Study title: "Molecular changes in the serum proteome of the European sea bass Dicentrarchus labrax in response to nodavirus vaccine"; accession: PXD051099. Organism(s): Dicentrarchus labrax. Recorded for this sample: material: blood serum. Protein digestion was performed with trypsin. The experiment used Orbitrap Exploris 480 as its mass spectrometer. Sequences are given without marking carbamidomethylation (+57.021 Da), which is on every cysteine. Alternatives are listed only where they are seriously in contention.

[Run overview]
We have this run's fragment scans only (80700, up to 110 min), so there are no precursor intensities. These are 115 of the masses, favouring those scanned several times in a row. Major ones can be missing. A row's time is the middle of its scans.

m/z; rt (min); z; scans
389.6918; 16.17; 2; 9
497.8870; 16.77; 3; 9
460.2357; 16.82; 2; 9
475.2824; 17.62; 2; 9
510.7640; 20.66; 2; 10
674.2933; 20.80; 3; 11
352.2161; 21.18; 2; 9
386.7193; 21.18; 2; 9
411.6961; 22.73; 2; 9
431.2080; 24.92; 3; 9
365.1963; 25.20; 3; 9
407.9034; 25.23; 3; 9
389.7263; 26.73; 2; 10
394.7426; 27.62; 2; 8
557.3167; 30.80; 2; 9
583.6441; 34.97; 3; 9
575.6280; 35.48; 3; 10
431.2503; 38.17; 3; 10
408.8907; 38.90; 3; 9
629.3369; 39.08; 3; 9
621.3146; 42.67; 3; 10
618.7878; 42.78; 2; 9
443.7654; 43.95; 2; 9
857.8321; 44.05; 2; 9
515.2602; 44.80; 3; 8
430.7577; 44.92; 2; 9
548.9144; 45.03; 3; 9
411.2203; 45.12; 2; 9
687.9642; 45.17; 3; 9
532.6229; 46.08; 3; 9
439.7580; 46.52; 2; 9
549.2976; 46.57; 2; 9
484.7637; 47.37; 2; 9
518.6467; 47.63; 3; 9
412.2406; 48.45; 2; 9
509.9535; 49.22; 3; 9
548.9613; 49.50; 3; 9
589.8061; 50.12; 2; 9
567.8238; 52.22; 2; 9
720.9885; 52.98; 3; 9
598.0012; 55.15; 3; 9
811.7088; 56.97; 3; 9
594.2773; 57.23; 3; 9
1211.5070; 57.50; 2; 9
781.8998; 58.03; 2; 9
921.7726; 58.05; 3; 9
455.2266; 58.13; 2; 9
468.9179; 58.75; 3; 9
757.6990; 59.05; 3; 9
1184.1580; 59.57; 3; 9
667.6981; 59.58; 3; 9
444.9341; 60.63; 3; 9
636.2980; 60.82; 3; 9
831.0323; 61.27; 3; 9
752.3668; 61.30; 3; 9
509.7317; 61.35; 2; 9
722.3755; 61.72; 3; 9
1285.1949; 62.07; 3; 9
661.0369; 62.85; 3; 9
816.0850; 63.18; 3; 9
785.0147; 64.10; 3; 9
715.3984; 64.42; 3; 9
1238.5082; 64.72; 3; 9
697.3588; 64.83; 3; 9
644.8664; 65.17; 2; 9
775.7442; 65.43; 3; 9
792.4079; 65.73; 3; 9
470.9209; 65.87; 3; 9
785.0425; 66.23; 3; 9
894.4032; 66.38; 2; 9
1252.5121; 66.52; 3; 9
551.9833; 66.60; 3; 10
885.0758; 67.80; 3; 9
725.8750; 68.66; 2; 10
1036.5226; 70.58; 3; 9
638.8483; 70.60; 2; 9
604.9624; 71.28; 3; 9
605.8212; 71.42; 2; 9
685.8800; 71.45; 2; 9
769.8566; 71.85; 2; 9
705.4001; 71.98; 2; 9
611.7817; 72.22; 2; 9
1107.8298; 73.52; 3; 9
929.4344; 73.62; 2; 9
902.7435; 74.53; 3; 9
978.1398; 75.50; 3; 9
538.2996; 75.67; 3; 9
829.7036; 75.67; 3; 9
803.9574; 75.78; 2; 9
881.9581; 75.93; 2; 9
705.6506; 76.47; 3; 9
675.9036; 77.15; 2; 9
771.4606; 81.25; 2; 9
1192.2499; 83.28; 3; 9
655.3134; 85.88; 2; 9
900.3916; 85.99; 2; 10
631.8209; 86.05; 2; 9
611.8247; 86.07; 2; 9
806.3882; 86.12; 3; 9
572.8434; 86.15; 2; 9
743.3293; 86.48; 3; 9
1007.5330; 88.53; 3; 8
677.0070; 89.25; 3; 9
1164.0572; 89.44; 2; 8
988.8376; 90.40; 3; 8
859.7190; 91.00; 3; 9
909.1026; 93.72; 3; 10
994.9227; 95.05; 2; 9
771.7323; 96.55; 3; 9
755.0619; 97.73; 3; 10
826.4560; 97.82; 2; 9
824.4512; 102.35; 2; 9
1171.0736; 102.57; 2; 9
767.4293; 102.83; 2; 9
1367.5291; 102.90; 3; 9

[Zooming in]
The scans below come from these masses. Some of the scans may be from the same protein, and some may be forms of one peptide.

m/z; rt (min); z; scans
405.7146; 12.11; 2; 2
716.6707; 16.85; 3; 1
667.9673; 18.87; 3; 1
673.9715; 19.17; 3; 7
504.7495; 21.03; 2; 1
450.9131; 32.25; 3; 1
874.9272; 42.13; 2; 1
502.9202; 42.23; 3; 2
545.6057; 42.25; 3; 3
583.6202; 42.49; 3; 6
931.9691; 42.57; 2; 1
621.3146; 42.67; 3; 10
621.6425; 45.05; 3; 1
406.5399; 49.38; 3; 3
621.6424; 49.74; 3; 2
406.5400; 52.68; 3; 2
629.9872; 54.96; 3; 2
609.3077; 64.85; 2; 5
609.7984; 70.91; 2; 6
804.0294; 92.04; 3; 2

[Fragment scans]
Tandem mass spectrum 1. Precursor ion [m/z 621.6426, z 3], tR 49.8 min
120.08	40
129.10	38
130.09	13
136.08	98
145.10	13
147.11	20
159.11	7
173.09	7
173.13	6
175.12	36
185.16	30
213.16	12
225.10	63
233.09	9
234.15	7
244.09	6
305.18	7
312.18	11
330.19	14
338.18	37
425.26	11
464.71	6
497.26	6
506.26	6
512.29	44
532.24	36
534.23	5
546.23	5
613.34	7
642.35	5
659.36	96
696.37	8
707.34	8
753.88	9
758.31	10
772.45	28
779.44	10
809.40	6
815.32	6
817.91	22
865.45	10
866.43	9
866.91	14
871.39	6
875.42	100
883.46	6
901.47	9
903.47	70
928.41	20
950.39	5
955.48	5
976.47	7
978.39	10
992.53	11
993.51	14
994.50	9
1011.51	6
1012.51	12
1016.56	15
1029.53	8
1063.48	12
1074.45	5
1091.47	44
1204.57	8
Interpretation: IN[Deamidated]QDRQDGYIFSLHR, probability 0.98
From: Cystatin fetuin-B-type domain-containing protein (A0A8P4G3X5)
Identified fragments: {"120.08": "imm. F", "136.08": "imm. Y", "175.12": "y1", "244.09": "int N[Deamidated]Q", "312.18": "y2", "330.19": "y5++", "338.18": "int SLH", "425.26": "y3", "464.71": "b8++", "512.29": "y4", "659.36": "y5", "753.88": "y12++", "772.45": "y6", "809.40": "y13-NH3++", "817.91": "y13++", "866.91": "y14-NH3++", "871.39": "b7", "875.42": "y14++", "928.41": "b8", "992.53": "y8", "1063.48": "a9", "1074.45": "b9-NH3", "1091.47": "b9", "1204.57": "b10"}

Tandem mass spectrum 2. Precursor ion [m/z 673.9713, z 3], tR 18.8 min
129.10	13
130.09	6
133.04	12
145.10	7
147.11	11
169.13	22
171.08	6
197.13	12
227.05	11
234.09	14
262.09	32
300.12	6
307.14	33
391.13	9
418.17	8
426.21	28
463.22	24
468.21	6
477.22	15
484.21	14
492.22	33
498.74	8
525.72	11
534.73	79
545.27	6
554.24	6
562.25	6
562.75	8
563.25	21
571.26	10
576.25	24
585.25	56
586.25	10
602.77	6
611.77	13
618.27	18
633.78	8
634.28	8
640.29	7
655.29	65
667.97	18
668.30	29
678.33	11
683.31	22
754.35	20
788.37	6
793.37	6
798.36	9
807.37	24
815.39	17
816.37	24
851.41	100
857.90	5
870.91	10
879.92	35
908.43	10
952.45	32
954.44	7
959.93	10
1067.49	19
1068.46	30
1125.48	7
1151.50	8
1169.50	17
Interpretation: TCEARPTHDTPVYGQCK, probability 0.99
From: Cystatin fetuin-B-type domain-containing protein (A0A8P4G3X5)
Identified fragments: {"129.10": "y1-H2O", "130.09": "y1-NH3", "133.04": "imm. C(cam)", "147.11": "y1", "169.13": "int PV-CO", "197.13": "int PV", "234.09": "a2", "262.09": "b2", "307.14": "y2", "391.13": "b3", "418.17": "y3-NH3", "426.21": "y7++", "468.21": "b8-H2O++", "477.22": "b8++", "492.22": "y4", "525.72": "b9-H2O++", "534.73": "b9++", "545.27": "int PVYGQ", "576.25": "b10-H2O++", "585.25": "b10++", "602.77": "y10++", "618.27": "b5", "633.78": "b11++", "634.28": "b11++ iso1", "640.29": "y16+++", "655.29": "y5", "667.97": "p-H2O+++", "668.30": "p-H2O+++ iso1", "683.31": "b12++", "754.35": "y6", "788.37": "a7", "798.36": "b7-H2O", "815.39": "y14++", "816.37": "b7", "851.41": "y7", "870.91": "y15-H2O++", "879.92": "y15++", "952.45": "y8", "959.93": "y16++", "1067.49": "y9", "1068.46": "b9", "1151.50": "b10-H2O", "1169.50": "b10"}

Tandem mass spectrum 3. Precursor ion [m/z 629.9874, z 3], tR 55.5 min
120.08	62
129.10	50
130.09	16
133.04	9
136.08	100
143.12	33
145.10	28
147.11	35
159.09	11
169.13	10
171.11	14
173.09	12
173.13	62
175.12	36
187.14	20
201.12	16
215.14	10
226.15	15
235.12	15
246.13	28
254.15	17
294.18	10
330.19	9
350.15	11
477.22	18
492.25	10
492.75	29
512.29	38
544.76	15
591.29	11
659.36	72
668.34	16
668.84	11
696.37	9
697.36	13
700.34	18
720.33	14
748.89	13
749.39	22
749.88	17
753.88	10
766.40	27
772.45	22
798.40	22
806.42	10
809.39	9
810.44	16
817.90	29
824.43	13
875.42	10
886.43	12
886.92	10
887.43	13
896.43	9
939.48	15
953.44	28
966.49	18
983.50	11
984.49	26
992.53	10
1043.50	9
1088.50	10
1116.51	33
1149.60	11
Against scan 1, this peptide measures about 25.03 Da heavier. Recurring here: that scan's y1, y4, y5, y5++, y6, y8, y12++ and y13++. Shifted by that mass, divided by the ion's charge: scan 1's b7 to 896.43, b8 to 953.44, b8++ to 477.22, b9 to 1116.51.
Interpretation: [Delta:H(2)C(2)]-INQDRQDGYIFSLHR, probability 0.80; none of these, probability 0.20
From: Cystatin fetuin-B-type domain-containing protein (A0A8P4G3X5), if the peptide is right
Identified fragments: {"120.08": "imm. F", "136.08": "imm. Y", "175.12": "y1", "226.15": "a2", "254.15": "b2", "330.19": "y5++", "477.22": "b8++", "512.29": "y4", "659.36": "y5", "696.37": "y11++", "753.88": "y12++", "772.45": "y6", "809.39": "y13-NH3++", "817.90": "y13++", "896.43": "b7", "953.44": "b8", "992.53": "y8", "1116.51": "b9"}

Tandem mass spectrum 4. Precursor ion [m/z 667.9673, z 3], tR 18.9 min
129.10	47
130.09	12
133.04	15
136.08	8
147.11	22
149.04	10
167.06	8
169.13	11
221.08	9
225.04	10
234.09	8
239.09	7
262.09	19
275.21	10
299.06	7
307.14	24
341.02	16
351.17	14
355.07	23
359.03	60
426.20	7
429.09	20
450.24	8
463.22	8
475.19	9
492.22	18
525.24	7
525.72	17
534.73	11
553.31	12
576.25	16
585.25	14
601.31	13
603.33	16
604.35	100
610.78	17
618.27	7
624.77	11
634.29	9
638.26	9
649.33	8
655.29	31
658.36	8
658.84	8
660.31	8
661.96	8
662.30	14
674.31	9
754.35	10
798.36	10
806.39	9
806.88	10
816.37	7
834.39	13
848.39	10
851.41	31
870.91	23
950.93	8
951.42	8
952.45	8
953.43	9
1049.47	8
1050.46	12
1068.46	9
Compared with scan 2, the neutral mass is about 18.01 Da lighter. The peaks in common include scan 2's y1, y2, y4, y5, y6, y7, y7++ and y8. Shifted by that mass, divided by the ion's charge: scan 2's b9++ to 525.72, b10++ to 576.25, b11++ to 624.77, b12++ to 674.31, y9 to 1049.47.
Interpretation: TCEARPTHD[Dehydrated]TPVYGQCK, probability 0.60; TCEARPTHDT[Dehydrated]PVYGQCK, probability 0.25
These differ only in where the modification sits.
From: Cystatin fetuin-B-type domain-containing protein (A0A8P4G3X5)
Identified fragments under the best match: {"129.10": "y1-H2O", "130.09": "y1-NH3", "133.04": "imm. C(cam)", "136.08": "imm. Y", "147.11": "y1", "234.09": "a2", "262.09": "b2", "307.14": "y2", "426.20": "y7++", "475.19": "y4-NH3", "492.22": "y4", "525.24": "y9++", "525.72": "b9++", "576.25": "b10++", "585.25": "y10-NH3++", "618.27": "b5", "624.77": "b11++", "634.29": "y16+++", "638.26": "y5-NH3", "655.29": "y5", "661.96": "p-H2O+++", "662.30": "p-NH3+++", "674.31": "b12++", "754.35": "y6", "798.36": "b7-H2O", "806.39": "y14++", "816.37": "b7", "834.39": "y7-NH3", "848.39": "b15++", "851.41": "y7", "870.91": "y15++", "950.93": "y16++", "952.45": "y8", "953.43": "b8", "1049.47": "y9"}

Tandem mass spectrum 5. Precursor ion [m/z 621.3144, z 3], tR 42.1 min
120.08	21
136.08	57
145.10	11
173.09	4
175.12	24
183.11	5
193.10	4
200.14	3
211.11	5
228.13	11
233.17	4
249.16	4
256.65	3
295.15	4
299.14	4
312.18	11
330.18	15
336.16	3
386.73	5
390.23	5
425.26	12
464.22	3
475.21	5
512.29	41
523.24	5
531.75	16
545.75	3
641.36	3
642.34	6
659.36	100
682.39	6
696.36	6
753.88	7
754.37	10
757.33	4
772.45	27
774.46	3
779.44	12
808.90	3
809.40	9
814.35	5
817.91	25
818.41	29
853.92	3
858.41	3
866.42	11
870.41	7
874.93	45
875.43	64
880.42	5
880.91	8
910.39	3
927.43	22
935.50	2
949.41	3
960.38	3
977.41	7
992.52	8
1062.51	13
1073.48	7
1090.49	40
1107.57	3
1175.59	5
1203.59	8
Compared with scan 1, the neutral mass is about 0.98 Da lighter. The peaks in common include scan 1's y3, y4, y5, y5++, y6, y8, y12++ and y13++. Shifted by that mass, divided by the ion's charge: scan 1's b7 to 870.41, b8 to 927.43, b8++ to 464.22, b9 to 1090.49, b10 to 1203.59.
Interpretation: INQDRQDGYIFSLHR, probability 0.99
From: Cystatin fetuin-B-type domain-containing protein (A0A8P4G3X5)
Identified fragments: {"120.08": "imm. F", "136.08": "imm. Y", "175.12": "y1", "200.14": "a2", "211.11": "b2-NH3", "228.13": "b2", "256.65": "y4++", "295.15": "y2-NH3", "312.18": "y2", "330.18": "y5++", "386.73": "y6++", "425.26": "y3", "464.22": "b8++", "512.29": "y4", "545.75": "b9++", "641.36": "y5-H2O", "642.34": "y5-NH3", "659.36": "y5", "696.36": "y11++", "753.88": "y12++", "772.45": "y6", "808.90": "y13-H2O++", "809.40": "y13-NH3++", "817.91": "y13++", "818.41": "y13++ iso1", "866.42": "y14-NH3++", "870.41": "b7", "874.93": "y14++", "875.43": "y14++ iso1", "910.39": "b8-NH3", "927.43": "b8", "935.50": "y7", "992.52": "y8", "1090.49": "b9", "1107.57": "y9", "1203.59": "b10"}

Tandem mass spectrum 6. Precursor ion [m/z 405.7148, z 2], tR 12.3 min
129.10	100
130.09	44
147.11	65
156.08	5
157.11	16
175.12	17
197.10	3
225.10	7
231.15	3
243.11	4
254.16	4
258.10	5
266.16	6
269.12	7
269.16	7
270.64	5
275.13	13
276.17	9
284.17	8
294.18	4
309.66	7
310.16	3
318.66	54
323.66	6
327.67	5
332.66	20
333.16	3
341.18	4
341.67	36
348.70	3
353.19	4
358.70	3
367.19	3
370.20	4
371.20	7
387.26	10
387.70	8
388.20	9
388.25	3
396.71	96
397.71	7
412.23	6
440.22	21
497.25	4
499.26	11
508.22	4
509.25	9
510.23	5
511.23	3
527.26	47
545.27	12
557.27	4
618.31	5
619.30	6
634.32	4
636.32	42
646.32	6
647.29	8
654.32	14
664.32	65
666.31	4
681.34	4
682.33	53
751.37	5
Interpretation: RPGESHK, probability 0.99
From: Ig-like domain-containing protein (A0A8C4F304)
Identified fragments: {"129.10": "y1-H2O", "130.09": "y1-NH3", "147.11": "y1", "197.10": "int SH-CO", "225.10": "int SH", "254.16": "b2", "266.16": "y2-H2O", "284.17": "y2", "318.66": "y6-H2O++", "323.66": "b6-H2O++", "327.67": "y6++", "332.66": "b6++", "353.19": "y3-H2O", "371.20": "y3", "396.71": "p-H2O++", "412.23": "a4", "440.22": "b4", "499.26": "a5", "509.25": "b5-H2O", "510.23": "b5-NH3", "527.26": "b5", "557.27": "y5", "636.32": "a6", "646.32": "b6-H2O", "647.29": "b6-NH3", "654.32": "y6", "664.32": "b6"}

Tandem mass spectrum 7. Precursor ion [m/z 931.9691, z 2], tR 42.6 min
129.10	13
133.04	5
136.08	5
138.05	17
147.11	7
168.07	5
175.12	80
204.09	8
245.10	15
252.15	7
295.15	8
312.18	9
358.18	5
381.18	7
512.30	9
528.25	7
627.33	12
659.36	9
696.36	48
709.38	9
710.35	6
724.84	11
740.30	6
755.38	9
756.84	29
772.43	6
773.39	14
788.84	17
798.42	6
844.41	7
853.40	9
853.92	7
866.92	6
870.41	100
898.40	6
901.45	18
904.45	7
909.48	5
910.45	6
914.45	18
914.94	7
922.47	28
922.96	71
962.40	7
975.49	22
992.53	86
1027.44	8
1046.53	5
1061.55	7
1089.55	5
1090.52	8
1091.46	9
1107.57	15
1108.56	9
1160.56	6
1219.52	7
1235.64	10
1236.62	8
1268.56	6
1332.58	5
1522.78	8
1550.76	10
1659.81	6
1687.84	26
Interpretation: INQDRQDGYIFSLHR selected as M+1, probability 0.99
From: Cystatin fetuin-B-type domain-containing protein (A0A8P4G3X5)
Identified fragments: {"136.08": "imm. Y", "175.12": "y1", "295.15": "y2-NH3", "312.18": "y2", "512.30": "y4", "627.33": "b5", "659.36": "y5", "696.36": "y11++", "755.38": "b6", "844.41": "b14++", "870.41": "b7", "922.47": "p-H2O++", "922.96": "p-NH3++", "975.49": "y8-NH3", "992.53": "y8", "1089.55": "y9-H2O", "1090.52": "y9-NH3", "1107.57": "y9", "1235.64": "y10", "1550.76": "b13", "1687.84": "b14"}

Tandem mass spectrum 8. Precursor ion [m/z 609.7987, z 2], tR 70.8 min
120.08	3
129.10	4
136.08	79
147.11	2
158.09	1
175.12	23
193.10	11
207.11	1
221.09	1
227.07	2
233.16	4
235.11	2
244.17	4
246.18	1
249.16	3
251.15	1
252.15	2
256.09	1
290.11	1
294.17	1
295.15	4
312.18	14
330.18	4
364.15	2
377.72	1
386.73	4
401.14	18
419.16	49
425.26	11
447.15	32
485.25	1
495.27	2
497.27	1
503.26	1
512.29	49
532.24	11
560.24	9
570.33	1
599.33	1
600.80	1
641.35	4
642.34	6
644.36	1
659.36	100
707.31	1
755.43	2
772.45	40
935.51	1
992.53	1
Compared with scan 5, the neutral mass is about 643.34 Da lighter. The peaks in common include that scan's y3, y4, y5, y5++, y6, y6++, y7 and y8. Moved by the same mass: scan 5's b7 to 227.07 (b2 here), b9 to 447.15 (b4 here), b10 to 560.24 (b5 here).
Interpretation: [Gln->pyro-Glu]-QDGYIFSLHR, probability 0.99
From: Cystatin fetuin-B-type domain-containing protein (A0A8P4G3X5)
Identified fragments: {"120.08": "imm. F", "136.08": "imm. Y", "158.09": "y1-NH3", "175.12": "y1", "193.10": "int GY-CO", "207.11": "int FS-CO", "221.09": "int GY", "227.07": "b2", "235.11": "int FS", "251.15": "int LH", "256.09": "a3", "294.17": "y2-H2O", "295.15": "y2-NH3", "312.18": "y2", "330.18": "y5++", "377.72": "y6-H2O++", "386.73": "y6++", "419.16": "a4", "425.26": "y3", "447.15": "b4", "485.25": "int FSLH", "495.27": "y4-NH3", "512.29": "y4", "532.24": "a5", "560.24": "b5", "600.80": "p-H2O++", "641.35": "y5-H2O", "642.34": "y5-NH3", "659.36": "y5", "707.31": "b6", "772.45": "y6", "935.51": "y7", "992.53": "y8"}

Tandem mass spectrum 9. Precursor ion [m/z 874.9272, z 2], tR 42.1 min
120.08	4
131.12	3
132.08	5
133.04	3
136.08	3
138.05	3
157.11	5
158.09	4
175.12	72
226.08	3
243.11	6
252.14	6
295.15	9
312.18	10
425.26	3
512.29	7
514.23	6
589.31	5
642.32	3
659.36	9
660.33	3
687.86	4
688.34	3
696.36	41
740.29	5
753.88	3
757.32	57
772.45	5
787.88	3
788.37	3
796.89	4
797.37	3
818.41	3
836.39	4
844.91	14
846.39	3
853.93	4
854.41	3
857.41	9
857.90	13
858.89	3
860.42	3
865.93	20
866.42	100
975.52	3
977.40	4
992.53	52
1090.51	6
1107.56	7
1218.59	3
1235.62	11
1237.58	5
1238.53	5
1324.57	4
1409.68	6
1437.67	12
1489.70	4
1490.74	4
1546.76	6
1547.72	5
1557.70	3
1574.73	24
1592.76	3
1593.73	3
Compared with scan 5, the neutral mass is about 113.08 Da lighter. Shared peaks include that scan's y3, y4, y5, y6, y8, y9, y11++ and y12++. Moved by the same mass: that scan's b7 to 757.32 (b6 here), b9 to 977.40 (b8 here), b10 to 1090.51 (b9 here).
Interpretation: NQDRQDGYIFSLHR, probability 0.99
From: Cystatin fetuin-B-type domain-containing protein (A0A8P4G3X5)
Identified fragments: {"120.08": "imm. F", "136.08": "imm. Y", "157.11": "y1-H2O", "158.09": "y1-NH3", "175.12": "y1", "226.08": "b2-NH3", "243.11": "b2", "295.15": "y2-NH3", "312.18": "y2", "425.26": "y3", "512.29": "y4", "514.23": "b4", "659.36": "y5", "687.86": "y11-NH3++", "696.36": "y11++", "740.29": "b6-NH3", "753.88": "y12++", "757.32": "b6", "772.45": "y6", "787.88": "b13++", "865.93": "p-H2O++", "866.42": "p-NH3++", "975.52": "y8-NH3", "977.40": "b8", "992.53": "y8", "1090.51": "b9", "1107.56": "y9", "1218.59": "y10-NH3", "1235.62": "y10", "1237.58": "b10", "1324.57": "b11", "1409.68": "a12", "1437.67": "b12", "1489.70": "y12-NH3", "1557.70": "b13-NH3", "1574.73": "b13"}

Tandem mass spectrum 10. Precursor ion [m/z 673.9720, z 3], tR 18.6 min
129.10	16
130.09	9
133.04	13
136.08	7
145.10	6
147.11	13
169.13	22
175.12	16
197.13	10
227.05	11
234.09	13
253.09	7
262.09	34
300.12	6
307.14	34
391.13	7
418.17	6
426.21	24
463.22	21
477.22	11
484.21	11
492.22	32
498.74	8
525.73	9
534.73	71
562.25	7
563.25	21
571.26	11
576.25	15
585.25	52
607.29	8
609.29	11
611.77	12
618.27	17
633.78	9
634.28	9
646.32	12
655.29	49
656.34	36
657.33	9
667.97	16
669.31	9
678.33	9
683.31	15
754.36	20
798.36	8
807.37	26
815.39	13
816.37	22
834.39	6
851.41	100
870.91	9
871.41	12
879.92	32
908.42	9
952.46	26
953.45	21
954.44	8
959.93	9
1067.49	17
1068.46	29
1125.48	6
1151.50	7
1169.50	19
Same precursor as scan 2 and at about the same time. Recurring here: that scan's y6, y7, y7++, y8, y9, y14++, y15++ and y16++.
Interpretation: TCEARPTHDTPVYGQCK, probability 0.99
From: Cystatin fetuin-B-type domain-containing protein (A0A8P4G3X5)
Identified fragments: {"129.10": "y1-H2O", "130.09": "y1-NH3", "133.04": "imm. C(cam)", "136.08": "imm. Y", "147.11": "y1", "169.13": "int PV-CO", "197.13": "int PV", "234.09": "a2", "253.09": "int HD", "262.09": "b2", "307.14": "y2", "391.13": "b3", "418.17": "y3-NH3", "426.21": "y7++", "477.22": "b8++", "492.22": "y4", "525.73": "b9-H2O++", "534.73": "b9++", "576.25": "b10-H2O++", "585.25": "b10++", "618.27": "b5", "633.78": "b11++", "634.28": "b11++ iso1", "667.97": "p-H2O+++", "683.31": "b12++", "754.36": "y6", "798.36": "b7-H2O", "815.39": "y14++", "816.37": "b7", "834.39": "y7-NH3", "851.41": "y7", "870.91": "y15-H2O++", "871.41": "y15-NH3++", "879.92": "y15++", "952.46": "y8", "959.93": "y16++", "1067.49": "y9", "1068.46": "b9", "1151.50": "b10-H2O", "1169.50": "b10"}

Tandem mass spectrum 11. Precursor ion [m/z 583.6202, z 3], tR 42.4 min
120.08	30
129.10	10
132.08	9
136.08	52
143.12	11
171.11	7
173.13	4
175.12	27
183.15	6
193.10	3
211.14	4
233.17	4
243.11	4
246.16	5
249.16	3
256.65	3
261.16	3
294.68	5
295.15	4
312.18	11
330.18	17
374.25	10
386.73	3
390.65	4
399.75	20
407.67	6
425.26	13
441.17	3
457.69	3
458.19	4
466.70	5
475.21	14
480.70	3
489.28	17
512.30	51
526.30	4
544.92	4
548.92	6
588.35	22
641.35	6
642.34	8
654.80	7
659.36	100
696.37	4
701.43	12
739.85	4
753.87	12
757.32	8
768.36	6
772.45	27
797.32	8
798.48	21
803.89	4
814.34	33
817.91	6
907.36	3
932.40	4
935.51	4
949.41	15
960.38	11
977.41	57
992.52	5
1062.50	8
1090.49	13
The same neutral mass as scan 9, in a different charge state and at about the same time. Shared peaks include that scan's y1, y2, y3, y4, y5, y6, y11++ and y12++.
Interpretation: NQDRQDGYIFSLHR, probability 0.99
From: Cystatin fetuin-B-type domain-containing protein (A0A8P4G3X5)
Identified fragments: {"120.08": "imm. F", "136.08": "imm. Y", "175.12": "y1", "233.17": "int IF-CO", "243.11": "b2", "256.65": "y4++", "261.16": "int IF", "295.15": "y2-NH3", "312.18": "y2", "330.18": "y5++", "386.73": "y6++", "407.67": "b7++", "425.26": "y3", "480.70": "b8-NH3++", "512.30": "y4", "641.35": "y5-H2O", "642.34": "y5-NH3", "659.36": "y5", "696.37": "y11++", "753.87": "y12++", "757.32": "b6", "772.45": "y6", "797.32": "b7-NH3", "814.34": "b7", "817.91": "y13++", "935.51": "y7", "949.41": "a8", "960.38": "b8-NH3", "977.41": "b8", "1062.50": "a9", "1090.49": "b9"}

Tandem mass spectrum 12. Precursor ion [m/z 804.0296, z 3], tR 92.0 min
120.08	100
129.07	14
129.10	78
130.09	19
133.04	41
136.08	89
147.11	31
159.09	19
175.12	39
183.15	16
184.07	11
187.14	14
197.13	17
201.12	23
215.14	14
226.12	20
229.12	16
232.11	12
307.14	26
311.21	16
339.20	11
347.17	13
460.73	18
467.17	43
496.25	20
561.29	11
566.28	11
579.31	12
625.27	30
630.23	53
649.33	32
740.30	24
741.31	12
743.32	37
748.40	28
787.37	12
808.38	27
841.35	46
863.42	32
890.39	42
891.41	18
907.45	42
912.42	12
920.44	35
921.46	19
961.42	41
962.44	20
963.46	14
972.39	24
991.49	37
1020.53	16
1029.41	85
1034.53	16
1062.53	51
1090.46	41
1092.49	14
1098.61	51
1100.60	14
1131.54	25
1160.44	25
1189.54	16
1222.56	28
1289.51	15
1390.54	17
Interpretation: unknown

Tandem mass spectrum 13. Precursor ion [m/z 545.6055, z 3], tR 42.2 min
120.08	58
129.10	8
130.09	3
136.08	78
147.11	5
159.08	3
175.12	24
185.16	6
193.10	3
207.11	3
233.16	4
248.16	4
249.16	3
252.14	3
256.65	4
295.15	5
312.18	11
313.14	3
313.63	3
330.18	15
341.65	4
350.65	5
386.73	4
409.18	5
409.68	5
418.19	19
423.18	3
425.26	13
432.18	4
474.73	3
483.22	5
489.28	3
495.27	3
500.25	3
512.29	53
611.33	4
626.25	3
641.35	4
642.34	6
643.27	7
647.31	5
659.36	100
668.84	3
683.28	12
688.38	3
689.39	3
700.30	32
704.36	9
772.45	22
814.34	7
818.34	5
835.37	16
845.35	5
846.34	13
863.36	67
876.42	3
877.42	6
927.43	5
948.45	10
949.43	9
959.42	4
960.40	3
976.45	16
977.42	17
Relative to scan 11, the neutral mass is about 114.04 Da lighter. Shared peaks include scan 11's y2, y3, y4, y4++, y5, y5++, y6 and y6++. Shifted by that mass, divided by the ion's charge: that scan's b6 to 643.27 (b5 here), b7 to 700.30 (b6 here), b7++ to 350.65 (b6++ here), b8 to 863.36 (b7 here), b9 to 976.45 (b8 here).
Interpretation: QDRQDGYIFSLHR, probability 0.99
From: Cystatin fetuin-B-type domain-containing protein (A0A8P4G3X5)
Identified fragments: {"120.08": "imm. F", "136.08": "imm. Y", "175.12": "y1", "256.65": "y4++", "295.15": "y2-NH3", "312.18": "y2", "313.14": "b5-H2O++", "313.63": "b5-NH3++", "330.18": "y5++", "341.65": "b6-H2O++", "350.65": "b6++", "386.73": "y6++", "423.18": "b7-H2O++", "425.26": "y3", "432.18": "b7++", "495.27": "y4-NH3", "512.29": "y4", "626.25": "b5-NH3", "641.35": "y5-H2O", "642.34": "y5-NH3", "643.27": "b5", "659.36": "y5", "683.28": "b6-NH3", "700.30": "b6", "772.45": "y6", "835.37": "a7", "845.35": "b7-H2O", "846.34": "b7-NH3", "863.36": "b7", "948.45": "a8", "959.42": "b8-NH3", "976.45": "b8"}

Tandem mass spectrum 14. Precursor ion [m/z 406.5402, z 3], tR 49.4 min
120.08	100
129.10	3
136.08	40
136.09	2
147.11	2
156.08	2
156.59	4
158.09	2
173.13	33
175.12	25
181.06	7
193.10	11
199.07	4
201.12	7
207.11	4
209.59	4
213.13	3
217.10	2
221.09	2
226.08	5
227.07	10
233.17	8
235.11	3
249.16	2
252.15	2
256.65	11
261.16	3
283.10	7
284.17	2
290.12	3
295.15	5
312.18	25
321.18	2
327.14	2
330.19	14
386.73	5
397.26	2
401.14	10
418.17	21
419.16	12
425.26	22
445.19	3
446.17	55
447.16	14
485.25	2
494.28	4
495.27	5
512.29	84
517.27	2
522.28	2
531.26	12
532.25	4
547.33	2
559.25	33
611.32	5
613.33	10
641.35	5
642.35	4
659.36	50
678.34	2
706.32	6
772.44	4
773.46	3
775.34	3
Relative to scan 8, this peptide measures about 0.98 Da lighter. Shared peaks include that scan's y1, y2, y3, y4, y5, y5++, y6 and y6++. Moved by the same mass: that scan's b2 to 226.08, b4 to 446.17, b5 to 559.25, b6 to 706.32.
Interpretation: QD[Dehydrated]GYIFSLHR, probability 0.70; none of these, probability 0.30
From: Cystatin fetuin-B-type domain-containing protein (A0A8P4G3X5), if the peptide is right
Identified fragments: {"120.08": "imm. F", "136.08": "imm. Y", "156.59": "y2++", "158.09": "y1-NH3", "173.13": "int SL-CO", "175.12": "y1", "193.10": "int GY-CO", "201.12": "int SL", "207.11": "int FS-CO", "213.13": "y3++", "217.10": "int FS-H2O", "221.09": "int GY", "226.08": "b2", "233.17": "int IF-CO", "235.11": "int FS", "256.65": "y4++", "261.16": "int IF", "283.10": "b3", "295.15": "y2-NH3", "312.18": "y2", "321.18": "y5-H2O++", "330.19": "y5++", "386.73": "y6++", "418.17": "a4", "425.26": "y3", "446.17": "b4", "485.25": "int FSLH", "494.28": "y4-H2O", "495.27": "y4-NH3", "512.29": "y4", "531.26": "a5", "559.25": "b5", "641.35": "y5-H2O", "659.36": "y5", "706.32": "b6", "772.44": "y6", "775.34": "b7-H2O"}

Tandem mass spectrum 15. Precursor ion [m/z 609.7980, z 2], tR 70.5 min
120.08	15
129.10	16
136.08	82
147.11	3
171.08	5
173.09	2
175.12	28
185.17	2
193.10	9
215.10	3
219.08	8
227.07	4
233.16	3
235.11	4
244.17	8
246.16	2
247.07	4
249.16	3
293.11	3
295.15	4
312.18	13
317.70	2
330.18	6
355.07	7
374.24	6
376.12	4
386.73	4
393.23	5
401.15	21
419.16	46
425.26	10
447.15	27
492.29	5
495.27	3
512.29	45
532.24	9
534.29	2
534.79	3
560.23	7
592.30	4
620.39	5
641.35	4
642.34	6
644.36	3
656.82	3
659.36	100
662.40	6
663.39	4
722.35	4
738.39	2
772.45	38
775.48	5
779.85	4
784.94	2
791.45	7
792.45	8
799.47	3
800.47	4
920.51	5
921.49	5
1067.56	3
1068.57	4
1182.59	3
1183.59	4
Same precursor as scan 8 and at about the same time. The peaks in common include scan 8's y1, y2, y3, y4, y5, y5++, y6 and y6++.
Interpretation: [Gln->pyro-Glu]-QDGYIFSLHR, probability 0.99
From: Cystatin fetuin-B-type domain-containing protein (A0A8P4G3X5)
Identified fragments: {"120.08": "imm. F", "136.08": "imm. Y", "175.12": "y1", "227.07": "b2", "235.11": "int FS", "295.15": "y2-NH3", "312.18": "y2", "330.18": "y5++", "386.73": "y6++", "419.16": "a4", "425.26": "y3", "447.15": "b4", "512.29": "y4", "532.24": "a5", "560.23": "b5", "641.35": "y5-H2O", "642.34": "y5-NH3", "659.36": "y5", "772.45": "y6"}

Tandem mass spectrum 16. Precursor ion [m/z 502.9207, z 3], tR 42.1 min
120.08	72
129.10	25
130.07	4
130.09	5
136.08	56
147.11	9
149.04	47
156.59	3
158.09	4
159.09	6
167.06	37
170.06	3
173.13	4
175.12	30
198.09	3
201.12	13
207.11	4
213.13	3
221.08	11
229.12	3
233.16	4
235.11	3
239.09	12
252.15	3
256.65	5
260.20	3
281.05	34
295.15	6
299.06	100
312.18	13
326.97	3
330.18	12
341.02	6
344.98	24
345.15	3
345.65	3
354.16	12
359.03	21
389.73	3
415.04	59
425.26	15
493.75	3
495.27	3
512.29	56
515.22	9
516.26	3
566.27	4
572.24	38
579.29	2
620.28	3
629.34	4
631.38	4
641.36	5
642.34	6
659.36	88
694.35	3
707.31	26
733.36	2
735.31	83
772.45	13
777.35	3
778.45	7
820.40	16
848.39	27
Relative to scan 13, the neutral mass is about 128.05 Da lighter. The peaks in common include scan 13's y1, y2, y3, y4, y4++, y5, y5++ and y6. Shifted by that mass: scan 13's b5 to 515.22 (b4 here), b6 to 572.24 (b5 here), b7 to 735.31 (b6 here), b8 to 848.39 (b7 here).
Interpretation: DRQDGYIFSLHR, probability 0.99
From: Cystatin fetuin-B-type domain-containing protein (A0A8P4G3X5)
Identified fragments: {"120.08": "imm. F", "136.08": "imm. Y", "156.59": "y2++", "158.09": "y1-NH3", "173.13": "int SL-CO", "175.12": "y1", "201.12": "int SL", "207.11": "int FS-CO", "213.13": "y3++", "235.11": "int FS", "256.65": "y4++", "295.15": "y2-NH3", "312.18": "y2", "330.18": "y5++", "425.26": "y3", "495.27": "y4-NH3", "512.29": "y4", "515.22": "b4", "572.24": "b5", "641.36": "y5-H2O", "642.34": "y5-NH3", "659.36": "y5", "707.31": "a6", "735.31": "b6", "772.45": "y6", "820.40": "a7", "848.39": "b7"}

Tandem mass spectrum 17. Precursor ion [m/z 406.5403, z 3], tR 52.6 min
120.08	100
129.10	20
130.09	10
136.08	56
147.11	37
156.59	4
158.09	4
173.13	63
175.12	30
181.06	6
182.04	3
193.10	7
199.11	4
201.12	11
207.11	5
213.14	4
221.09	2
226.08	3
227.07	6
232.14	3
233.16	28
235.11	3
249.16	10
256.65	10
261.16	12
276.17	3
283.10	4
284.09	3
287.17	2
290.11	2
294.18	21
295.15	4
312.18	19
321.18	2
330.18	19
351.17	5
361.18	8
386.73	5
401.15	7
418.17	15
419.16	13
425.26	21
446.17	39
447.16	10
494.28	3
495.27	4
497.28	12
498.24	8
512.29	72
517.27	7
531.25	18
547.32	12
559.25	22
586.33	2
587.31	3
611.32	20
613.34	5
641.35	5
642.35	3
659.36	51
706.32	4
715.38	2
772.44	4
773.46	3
Interpretation: QD[Dehydrated]GYIFSLHR, probability 0.40; none of these, probability 0.60
From: Cystatin fetuin-B-type domain-containing protein (A0A8P4G3X5), if the peptide is right
Identified fragments: {"120.08": "imm. F", "136.08": "imm. Y", "156.59": "y2++", "158.09": "y1-NH3", "173.13": "int SL-CO", "175.12": "y1", "193.10": "int GY-CO", "201.12": "int SL", "207.11": "int FS-CO", "213.14": "y3++", "221.09": "int GY", "226.08": "b2", "233.16": "int IF-CO", "235.11": "int FS", "256.65": "y4++", "261.16": "int IF", "283.10": "b3", "295.15": "y2-NH3", "312.18": "y2", "321.18": "y5-H2O++", "330.18": "y5++", "386.73": "y6++", "418.17": "a4", "425.26": "y3", "446.17": "b4", "494.28": "y4-H2O", "495.27": "y4-NH3", "512.29": "y4", "531.25": "a5", "559.25": "b5", "641.35": "y5-H2O", "659.36": "y5", "706.32": "b6", "772.44": "y6"}

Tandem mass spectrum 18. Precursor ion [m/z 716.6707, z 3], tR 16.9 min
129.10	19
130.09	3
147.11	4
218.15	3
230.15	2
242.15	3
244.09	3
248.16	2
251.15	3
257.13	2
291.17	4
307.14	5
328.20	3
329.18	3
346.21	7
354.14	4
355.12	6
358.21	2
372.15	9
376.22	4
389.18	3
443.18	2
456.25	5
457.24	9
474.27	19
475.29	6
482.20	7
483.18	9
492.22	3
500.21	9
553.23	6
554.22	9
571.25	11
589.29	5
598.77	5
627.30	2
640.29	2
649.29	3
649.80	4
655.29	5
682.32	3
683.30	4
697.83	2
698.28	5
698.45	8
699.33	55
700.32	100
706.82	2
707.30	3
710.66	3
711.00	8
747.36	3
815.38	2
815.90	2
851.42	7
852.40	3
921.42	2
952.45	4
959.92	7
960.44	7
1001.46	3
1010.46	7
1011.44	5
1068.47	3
Compared with scan 10, this peptide measures about 128.10 Da heavier. The peaks in common include scan 10's y1, y2, y4, y7, y8, y14++ and y16++. Shifted by that mass, divided by the ion's charge: scan 10's b9++ to 598.77 (b10++ here), b10++ to 649.29 (b11++ here), b11++ to 697.83 (b12++ here), b12++ to 747.36 (b13++ here).
Interpretation: KTCEARPTHDTPVYGQCK, probability 0.99
From: Cystatin fetuin-B-type domain-containing protein (A0A8P4G3X5)
Identified fragments: {"129.10": "y1-H2O", "130.09": "y1-NH3", "147.11": "y1", "230.15": "b2", "307.14": "y2", "492.22": "y4", "598.77": "b10++", "640.29": "b11-H2O++", "649.29": "b11++", "649.80": "b11++ iso1", "655.29": "y5", "697.83": "b12++", "710.66": "p-H2O+++", "711.00": "p-NH3+++", "747.36": "b13++", "815.38": "y14++", "851.42": "y7", "921.42": "b16++", "952.45": "y8", "959.92": "y16++", "1001.46": "b17++", "1010.46": "y17++"}

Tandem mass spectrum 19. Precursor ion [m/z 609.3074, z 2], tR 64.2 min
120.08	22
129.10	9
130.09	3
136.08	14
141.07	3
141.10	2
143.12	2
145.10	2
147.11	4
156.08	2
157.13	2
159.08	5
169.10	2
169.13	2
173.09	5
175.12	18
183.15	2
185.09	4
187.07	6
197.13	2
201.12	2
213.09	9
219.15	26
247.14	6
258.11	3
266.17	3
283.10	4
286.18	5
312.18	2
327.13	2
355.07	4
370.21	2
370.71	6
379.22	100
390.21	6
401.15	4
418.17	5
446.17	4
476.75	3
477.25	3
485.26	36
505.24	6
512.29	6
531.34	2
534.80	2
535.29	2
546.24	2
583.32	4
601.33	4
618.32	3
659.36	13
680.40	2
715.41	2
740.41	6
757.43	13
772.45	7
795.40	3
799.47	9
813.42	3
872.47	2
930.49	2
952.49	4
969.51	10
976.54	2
Relative to scan 15, the neutral mass is about 0.98 Da lighter. Recurring here: that scan's y1, y2, y4, y5 and y6. Shifted by that mass: scan 15's b4 to 446.17.
Interpretation: QD[Dehydrated]GYIFSLHR, probability 0.65; none of these, probability 0.35
From: Cystatin fetuin-B-type domain-containing protein (A0A8P4G3X5), if the peptide is right
Identified fragments: {"120.08": "imm. F", "136.08": "imm. Y", "175.12": "y1", "283.10": "b3", "312.18": "y2", "418.17": "a4", "446.17": "b4", "512.29": "y4", "659.36": "y5", "772.45": "y6"}

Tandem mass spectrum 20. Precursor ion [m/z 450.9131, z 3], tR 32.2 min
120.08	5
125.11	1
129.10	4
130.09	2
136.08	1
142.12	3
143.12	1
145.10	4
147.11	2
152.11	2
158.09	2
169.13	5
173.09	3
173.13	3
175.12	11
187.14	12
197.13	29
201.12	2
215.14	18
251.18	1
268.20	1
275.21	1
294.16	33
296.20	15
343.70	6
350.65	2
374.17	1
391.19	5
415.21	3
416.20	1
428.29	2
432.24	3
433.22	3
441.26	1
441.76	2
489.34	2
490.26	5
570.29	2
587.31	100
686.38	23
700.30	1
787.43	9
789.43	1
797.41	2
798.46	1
Interpretation: TAAENEFVTLKK, probability 0.70; none of these, probability 0.30
From: Keratin, type II cytoskeletal 6A (KRT6A, P02538, Homo sapiens) (or a close relative), a common contaminant, if the peptide is right
Identified fragments: {"120.08": "imm. F", "129.10": "y1-H2O", "130.09": "y1-NH3", "145.10": "a2", "147.11": "y1", "173.09": "b2", "275.21": "y2", "489.34": "y4"}

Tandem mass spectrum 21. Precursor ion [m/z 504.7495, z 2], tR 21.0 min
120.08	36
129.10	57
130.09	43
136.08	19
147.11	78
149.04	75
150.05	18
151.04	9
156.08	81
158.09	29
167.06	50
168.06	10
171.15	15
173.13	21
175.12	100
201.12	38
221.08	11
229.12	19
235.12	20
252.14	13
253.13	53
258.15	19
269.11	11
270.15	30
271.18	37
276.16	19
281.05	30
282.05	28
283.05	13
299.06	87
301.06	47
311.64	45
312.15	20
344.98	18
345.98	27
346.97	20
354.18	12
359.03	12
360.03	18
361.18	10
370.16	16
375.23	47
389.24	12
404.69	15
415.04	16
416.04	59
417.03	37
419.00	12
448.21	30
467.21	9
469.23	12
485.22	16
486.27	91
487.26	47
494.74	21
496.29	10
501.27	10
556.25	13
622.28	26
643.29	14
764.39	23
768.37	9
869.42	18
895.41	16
Interpretation: LSSVHMTPH, probability 0.99
From: Cystatin fetuin-B-type domain-containing protein (A0A8P4G3X5)
Identified fragments: {"156.08": "y1", "173.13": "a2", "201.12": "b2", "235.12": "y2-H2O", "253.13": "y2", "270.15": "b3-H2O", "311.64": "y5++", "354.18": "y3", "361.18": "y6++", "370.16": "int HMT", "404.69": "y7++", "448.21": "y8++", "467.21": "y4-H2O", "485.22": "y4", "622.28": "y5", "895.41": "y8"}

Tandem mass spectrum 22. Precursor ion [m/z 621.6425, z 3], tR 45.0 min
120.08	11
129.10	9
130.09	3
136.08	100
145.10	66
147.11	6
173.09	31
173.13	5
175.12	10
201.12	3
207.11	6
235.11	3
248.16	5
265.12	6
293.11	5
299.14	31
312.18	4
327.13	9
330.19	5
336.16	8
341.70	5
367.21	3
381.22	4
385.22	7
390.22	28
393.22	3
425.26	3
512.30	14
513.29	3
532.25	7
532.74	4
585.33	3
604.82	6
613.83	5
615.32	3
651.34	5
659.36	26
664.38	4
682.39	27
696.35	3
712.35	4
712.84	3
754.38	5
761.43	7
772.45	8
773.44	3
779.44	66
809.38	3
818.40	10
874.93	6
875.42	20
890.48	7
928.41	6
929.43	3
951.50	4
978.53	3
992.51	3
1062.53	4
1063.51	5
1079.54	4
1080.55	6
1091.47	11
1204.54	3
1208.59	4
Same precursor as scan 1, but 5 min earlier. A modification may sit on another residue here, which would move the fragments between the two sites. Recurring here: scan 1's y1, y2, y3, y4, y5, y5++, y6 and y14++.
Interpretation: INQDRQ[Deamidated]DGYIFSLHR, probability 0.85; INQ[Deamidated]DRQDGYIFSLHR, probability 0.10
These differ only in where the modification sits.
From: Cystatin fetuin-B-type domain-containing protein (A0A8P4G3X5)
Identified fragments under the best match: {"120.08": "imm. F", "136.08": "imm. Y", "175.12": "y1", "312.18": "y2", "330.19": "y5++", "425.26": "y3", "512.30": "y4", "659.36": "y5", "754.38": "y12++", "772.45": "y6", "818.40": "y13++", "875.42": "y14++", "928.41": "b8", "1091.47": "b9"}

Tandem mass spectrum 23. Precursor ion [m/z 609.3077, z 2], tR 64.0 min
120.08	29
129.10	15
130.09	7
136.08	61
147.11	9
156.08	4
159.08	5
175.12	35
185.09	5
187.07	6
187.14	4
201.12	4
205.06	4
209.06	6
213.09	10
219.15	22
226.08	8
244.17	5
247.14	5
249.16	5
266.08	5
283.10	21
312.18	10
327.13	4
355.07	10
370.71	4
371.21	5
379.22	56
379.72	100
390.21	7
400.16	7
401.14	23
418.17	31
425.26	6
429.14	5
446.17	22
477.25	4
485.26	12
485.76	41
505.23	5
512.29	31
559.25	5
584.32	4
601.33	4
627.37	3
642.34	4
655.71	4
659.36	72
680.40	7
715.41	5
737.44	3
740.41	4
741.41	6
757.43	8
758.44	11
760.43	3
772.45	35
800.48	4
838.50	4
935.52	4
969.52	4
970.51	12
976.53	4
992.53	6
Relative to scan 15, the neutral mass is about 0.98 Da lighter. Shared peaks include that scan's y1, y2, y3, y4, y5 and y6. Shifted by that mass: scan 15's b2 to 226.08, b4 to 446.17, b5 to 559.25.
Interpretation: QD[Dehydrated]GYIFSLHR, probability 0.90
From: Cystatin fetuin-B-type domain-containing protein (A0A8P4G3X5)
Identified fragments: {"120.08": "imm. F", "136.08": "imm. Y", "175.12": "y1", "201.12": "int SL", "209.06": "b2-NH3", "226.08": "b2", "266.08": "b3-NH3", "283.10": "b3", "312.18": "y2", "418.17": "a4", "425.26": "y3", "429.14": "b4-NH3", "446.17": "b4", "512.29": "y4", "559.25": "b5", "642.34": "y5-NH3", "659.36": "y5", "772.45": "y6", "935.52": "y7", "992.53": "y8"}

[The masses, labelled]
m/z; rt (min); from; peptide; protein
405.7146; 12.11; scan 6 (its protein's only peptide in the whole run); RPGESHK; Ig-like domain-containing protein (A0A8C4F304) (rests on one peptide)
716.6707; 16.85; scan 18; KTCEARPTHDTPVYGQCK; Cystatin fetuin-B-type domain-containing protein (A0A8P4G3X5)
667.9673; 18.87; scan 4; TCEARPTHD[Dehydrated]TPVYGQCK (site uncertain); Cystatin fetuin-B-type domain-containing protein (A0A8P4G3X5)
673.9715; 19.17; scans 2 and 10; TCEARPTHDTPVYGQCK; Cystatin fetuin-B-type domain-containing protein (A0A8P4G3X5)
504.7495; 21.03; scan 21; LSSVHMTPH; Cystatin fetuin-B-type domain-containing protein (A0A8P4G3X5)
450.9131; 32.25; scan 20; TAAENEFVTLKK (uncertain); KRT6A of Homo sapiens (or a close relative), a contaminant, if the peptide is right
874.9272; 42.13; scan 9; NQDRQDGYIFSLHR; Cystatin fetuin-B-type domain-containing protein (A0A8P4G3X5)
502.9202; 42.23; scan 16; DRQDGYIFSLHR; Cystatin fetuin-B-type domain-containing protein (A0A8P4G3X5)
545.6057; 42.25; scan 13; QDRQDGYIFSLHR; Cystatin fetuin-B-type domain-containing protein (A0A8P4G3X5)
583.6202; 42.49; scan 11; NQDRQDGYIFSLHR; Cystatin fetuin-B-type domain-containing protein (A0A8P4G3X5)
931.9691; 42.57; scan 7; INQDRQDGYIFSLHR selected as M+1; Cystatin fetuin-B-type domain-containing protein (A0A8P4G3X5)
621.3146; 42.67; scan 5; INQDRQDGYIFSLHR; Cystatin fetuin-B-type domain-containing protein (A0A8P4G3X5)
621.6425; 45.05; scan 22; INQDRQ[Deamidated]DGYIFSLHR (site uncertain); Cystatin fetuin-B-type domain-containing protein (A0A8P4G3X5)
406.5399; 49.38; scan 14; QD[Dehydrated]GYIFSLHR (uncertain); Cystatin fetuin-B-type domain-containing protein (A0A8P4G3X5), if the peptide is right
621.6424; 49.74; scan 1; IN[Deamidated]QDRQDGYIFSLHR; Cystatin fetuin-B-type domain-containing protein (A0A8P4G3X5)
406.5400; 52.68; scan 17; QD[Dehydrated]GYIFSLHR (only a guess); Cystatin fetuin-B-type domain-containing protein (A0A8P4G3X5), if the peptide is right
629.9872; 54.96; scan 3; [Delta:H(2)C(2)]-INQDRQDGYIFSLHR (uncertain); Cystatin fetuin-B-type domain-containing protein (A0A8P4G3X5), if the peptide is right
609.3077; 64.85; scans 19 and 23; QD[Dehydrated]GYIFSLHR; Cystatin fetuin-B-type domain-containing protein (A0A8P4G3X5)
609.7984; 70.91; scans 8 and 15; [Gln->pyro-Glu]-QDGYIFSLHR; Cystatin fetuin-B-type domain-containing protein (A0A8P4G3X5)
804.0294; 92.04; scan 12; not assigned; -

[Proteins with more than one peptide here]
- Scans 1, 2, 4, 5, 7, 8, 9, 10, 11, 13, 15, 16, 18, 21, 22 and 23: 8 peptides of Cystatin fetuin-B-type domain-containing protein (A0A8P4G3X5). These scans cover residues 49-72 and 99-116 of its 508 residues. Scans 3, 14, 17 and 19 may belong here too.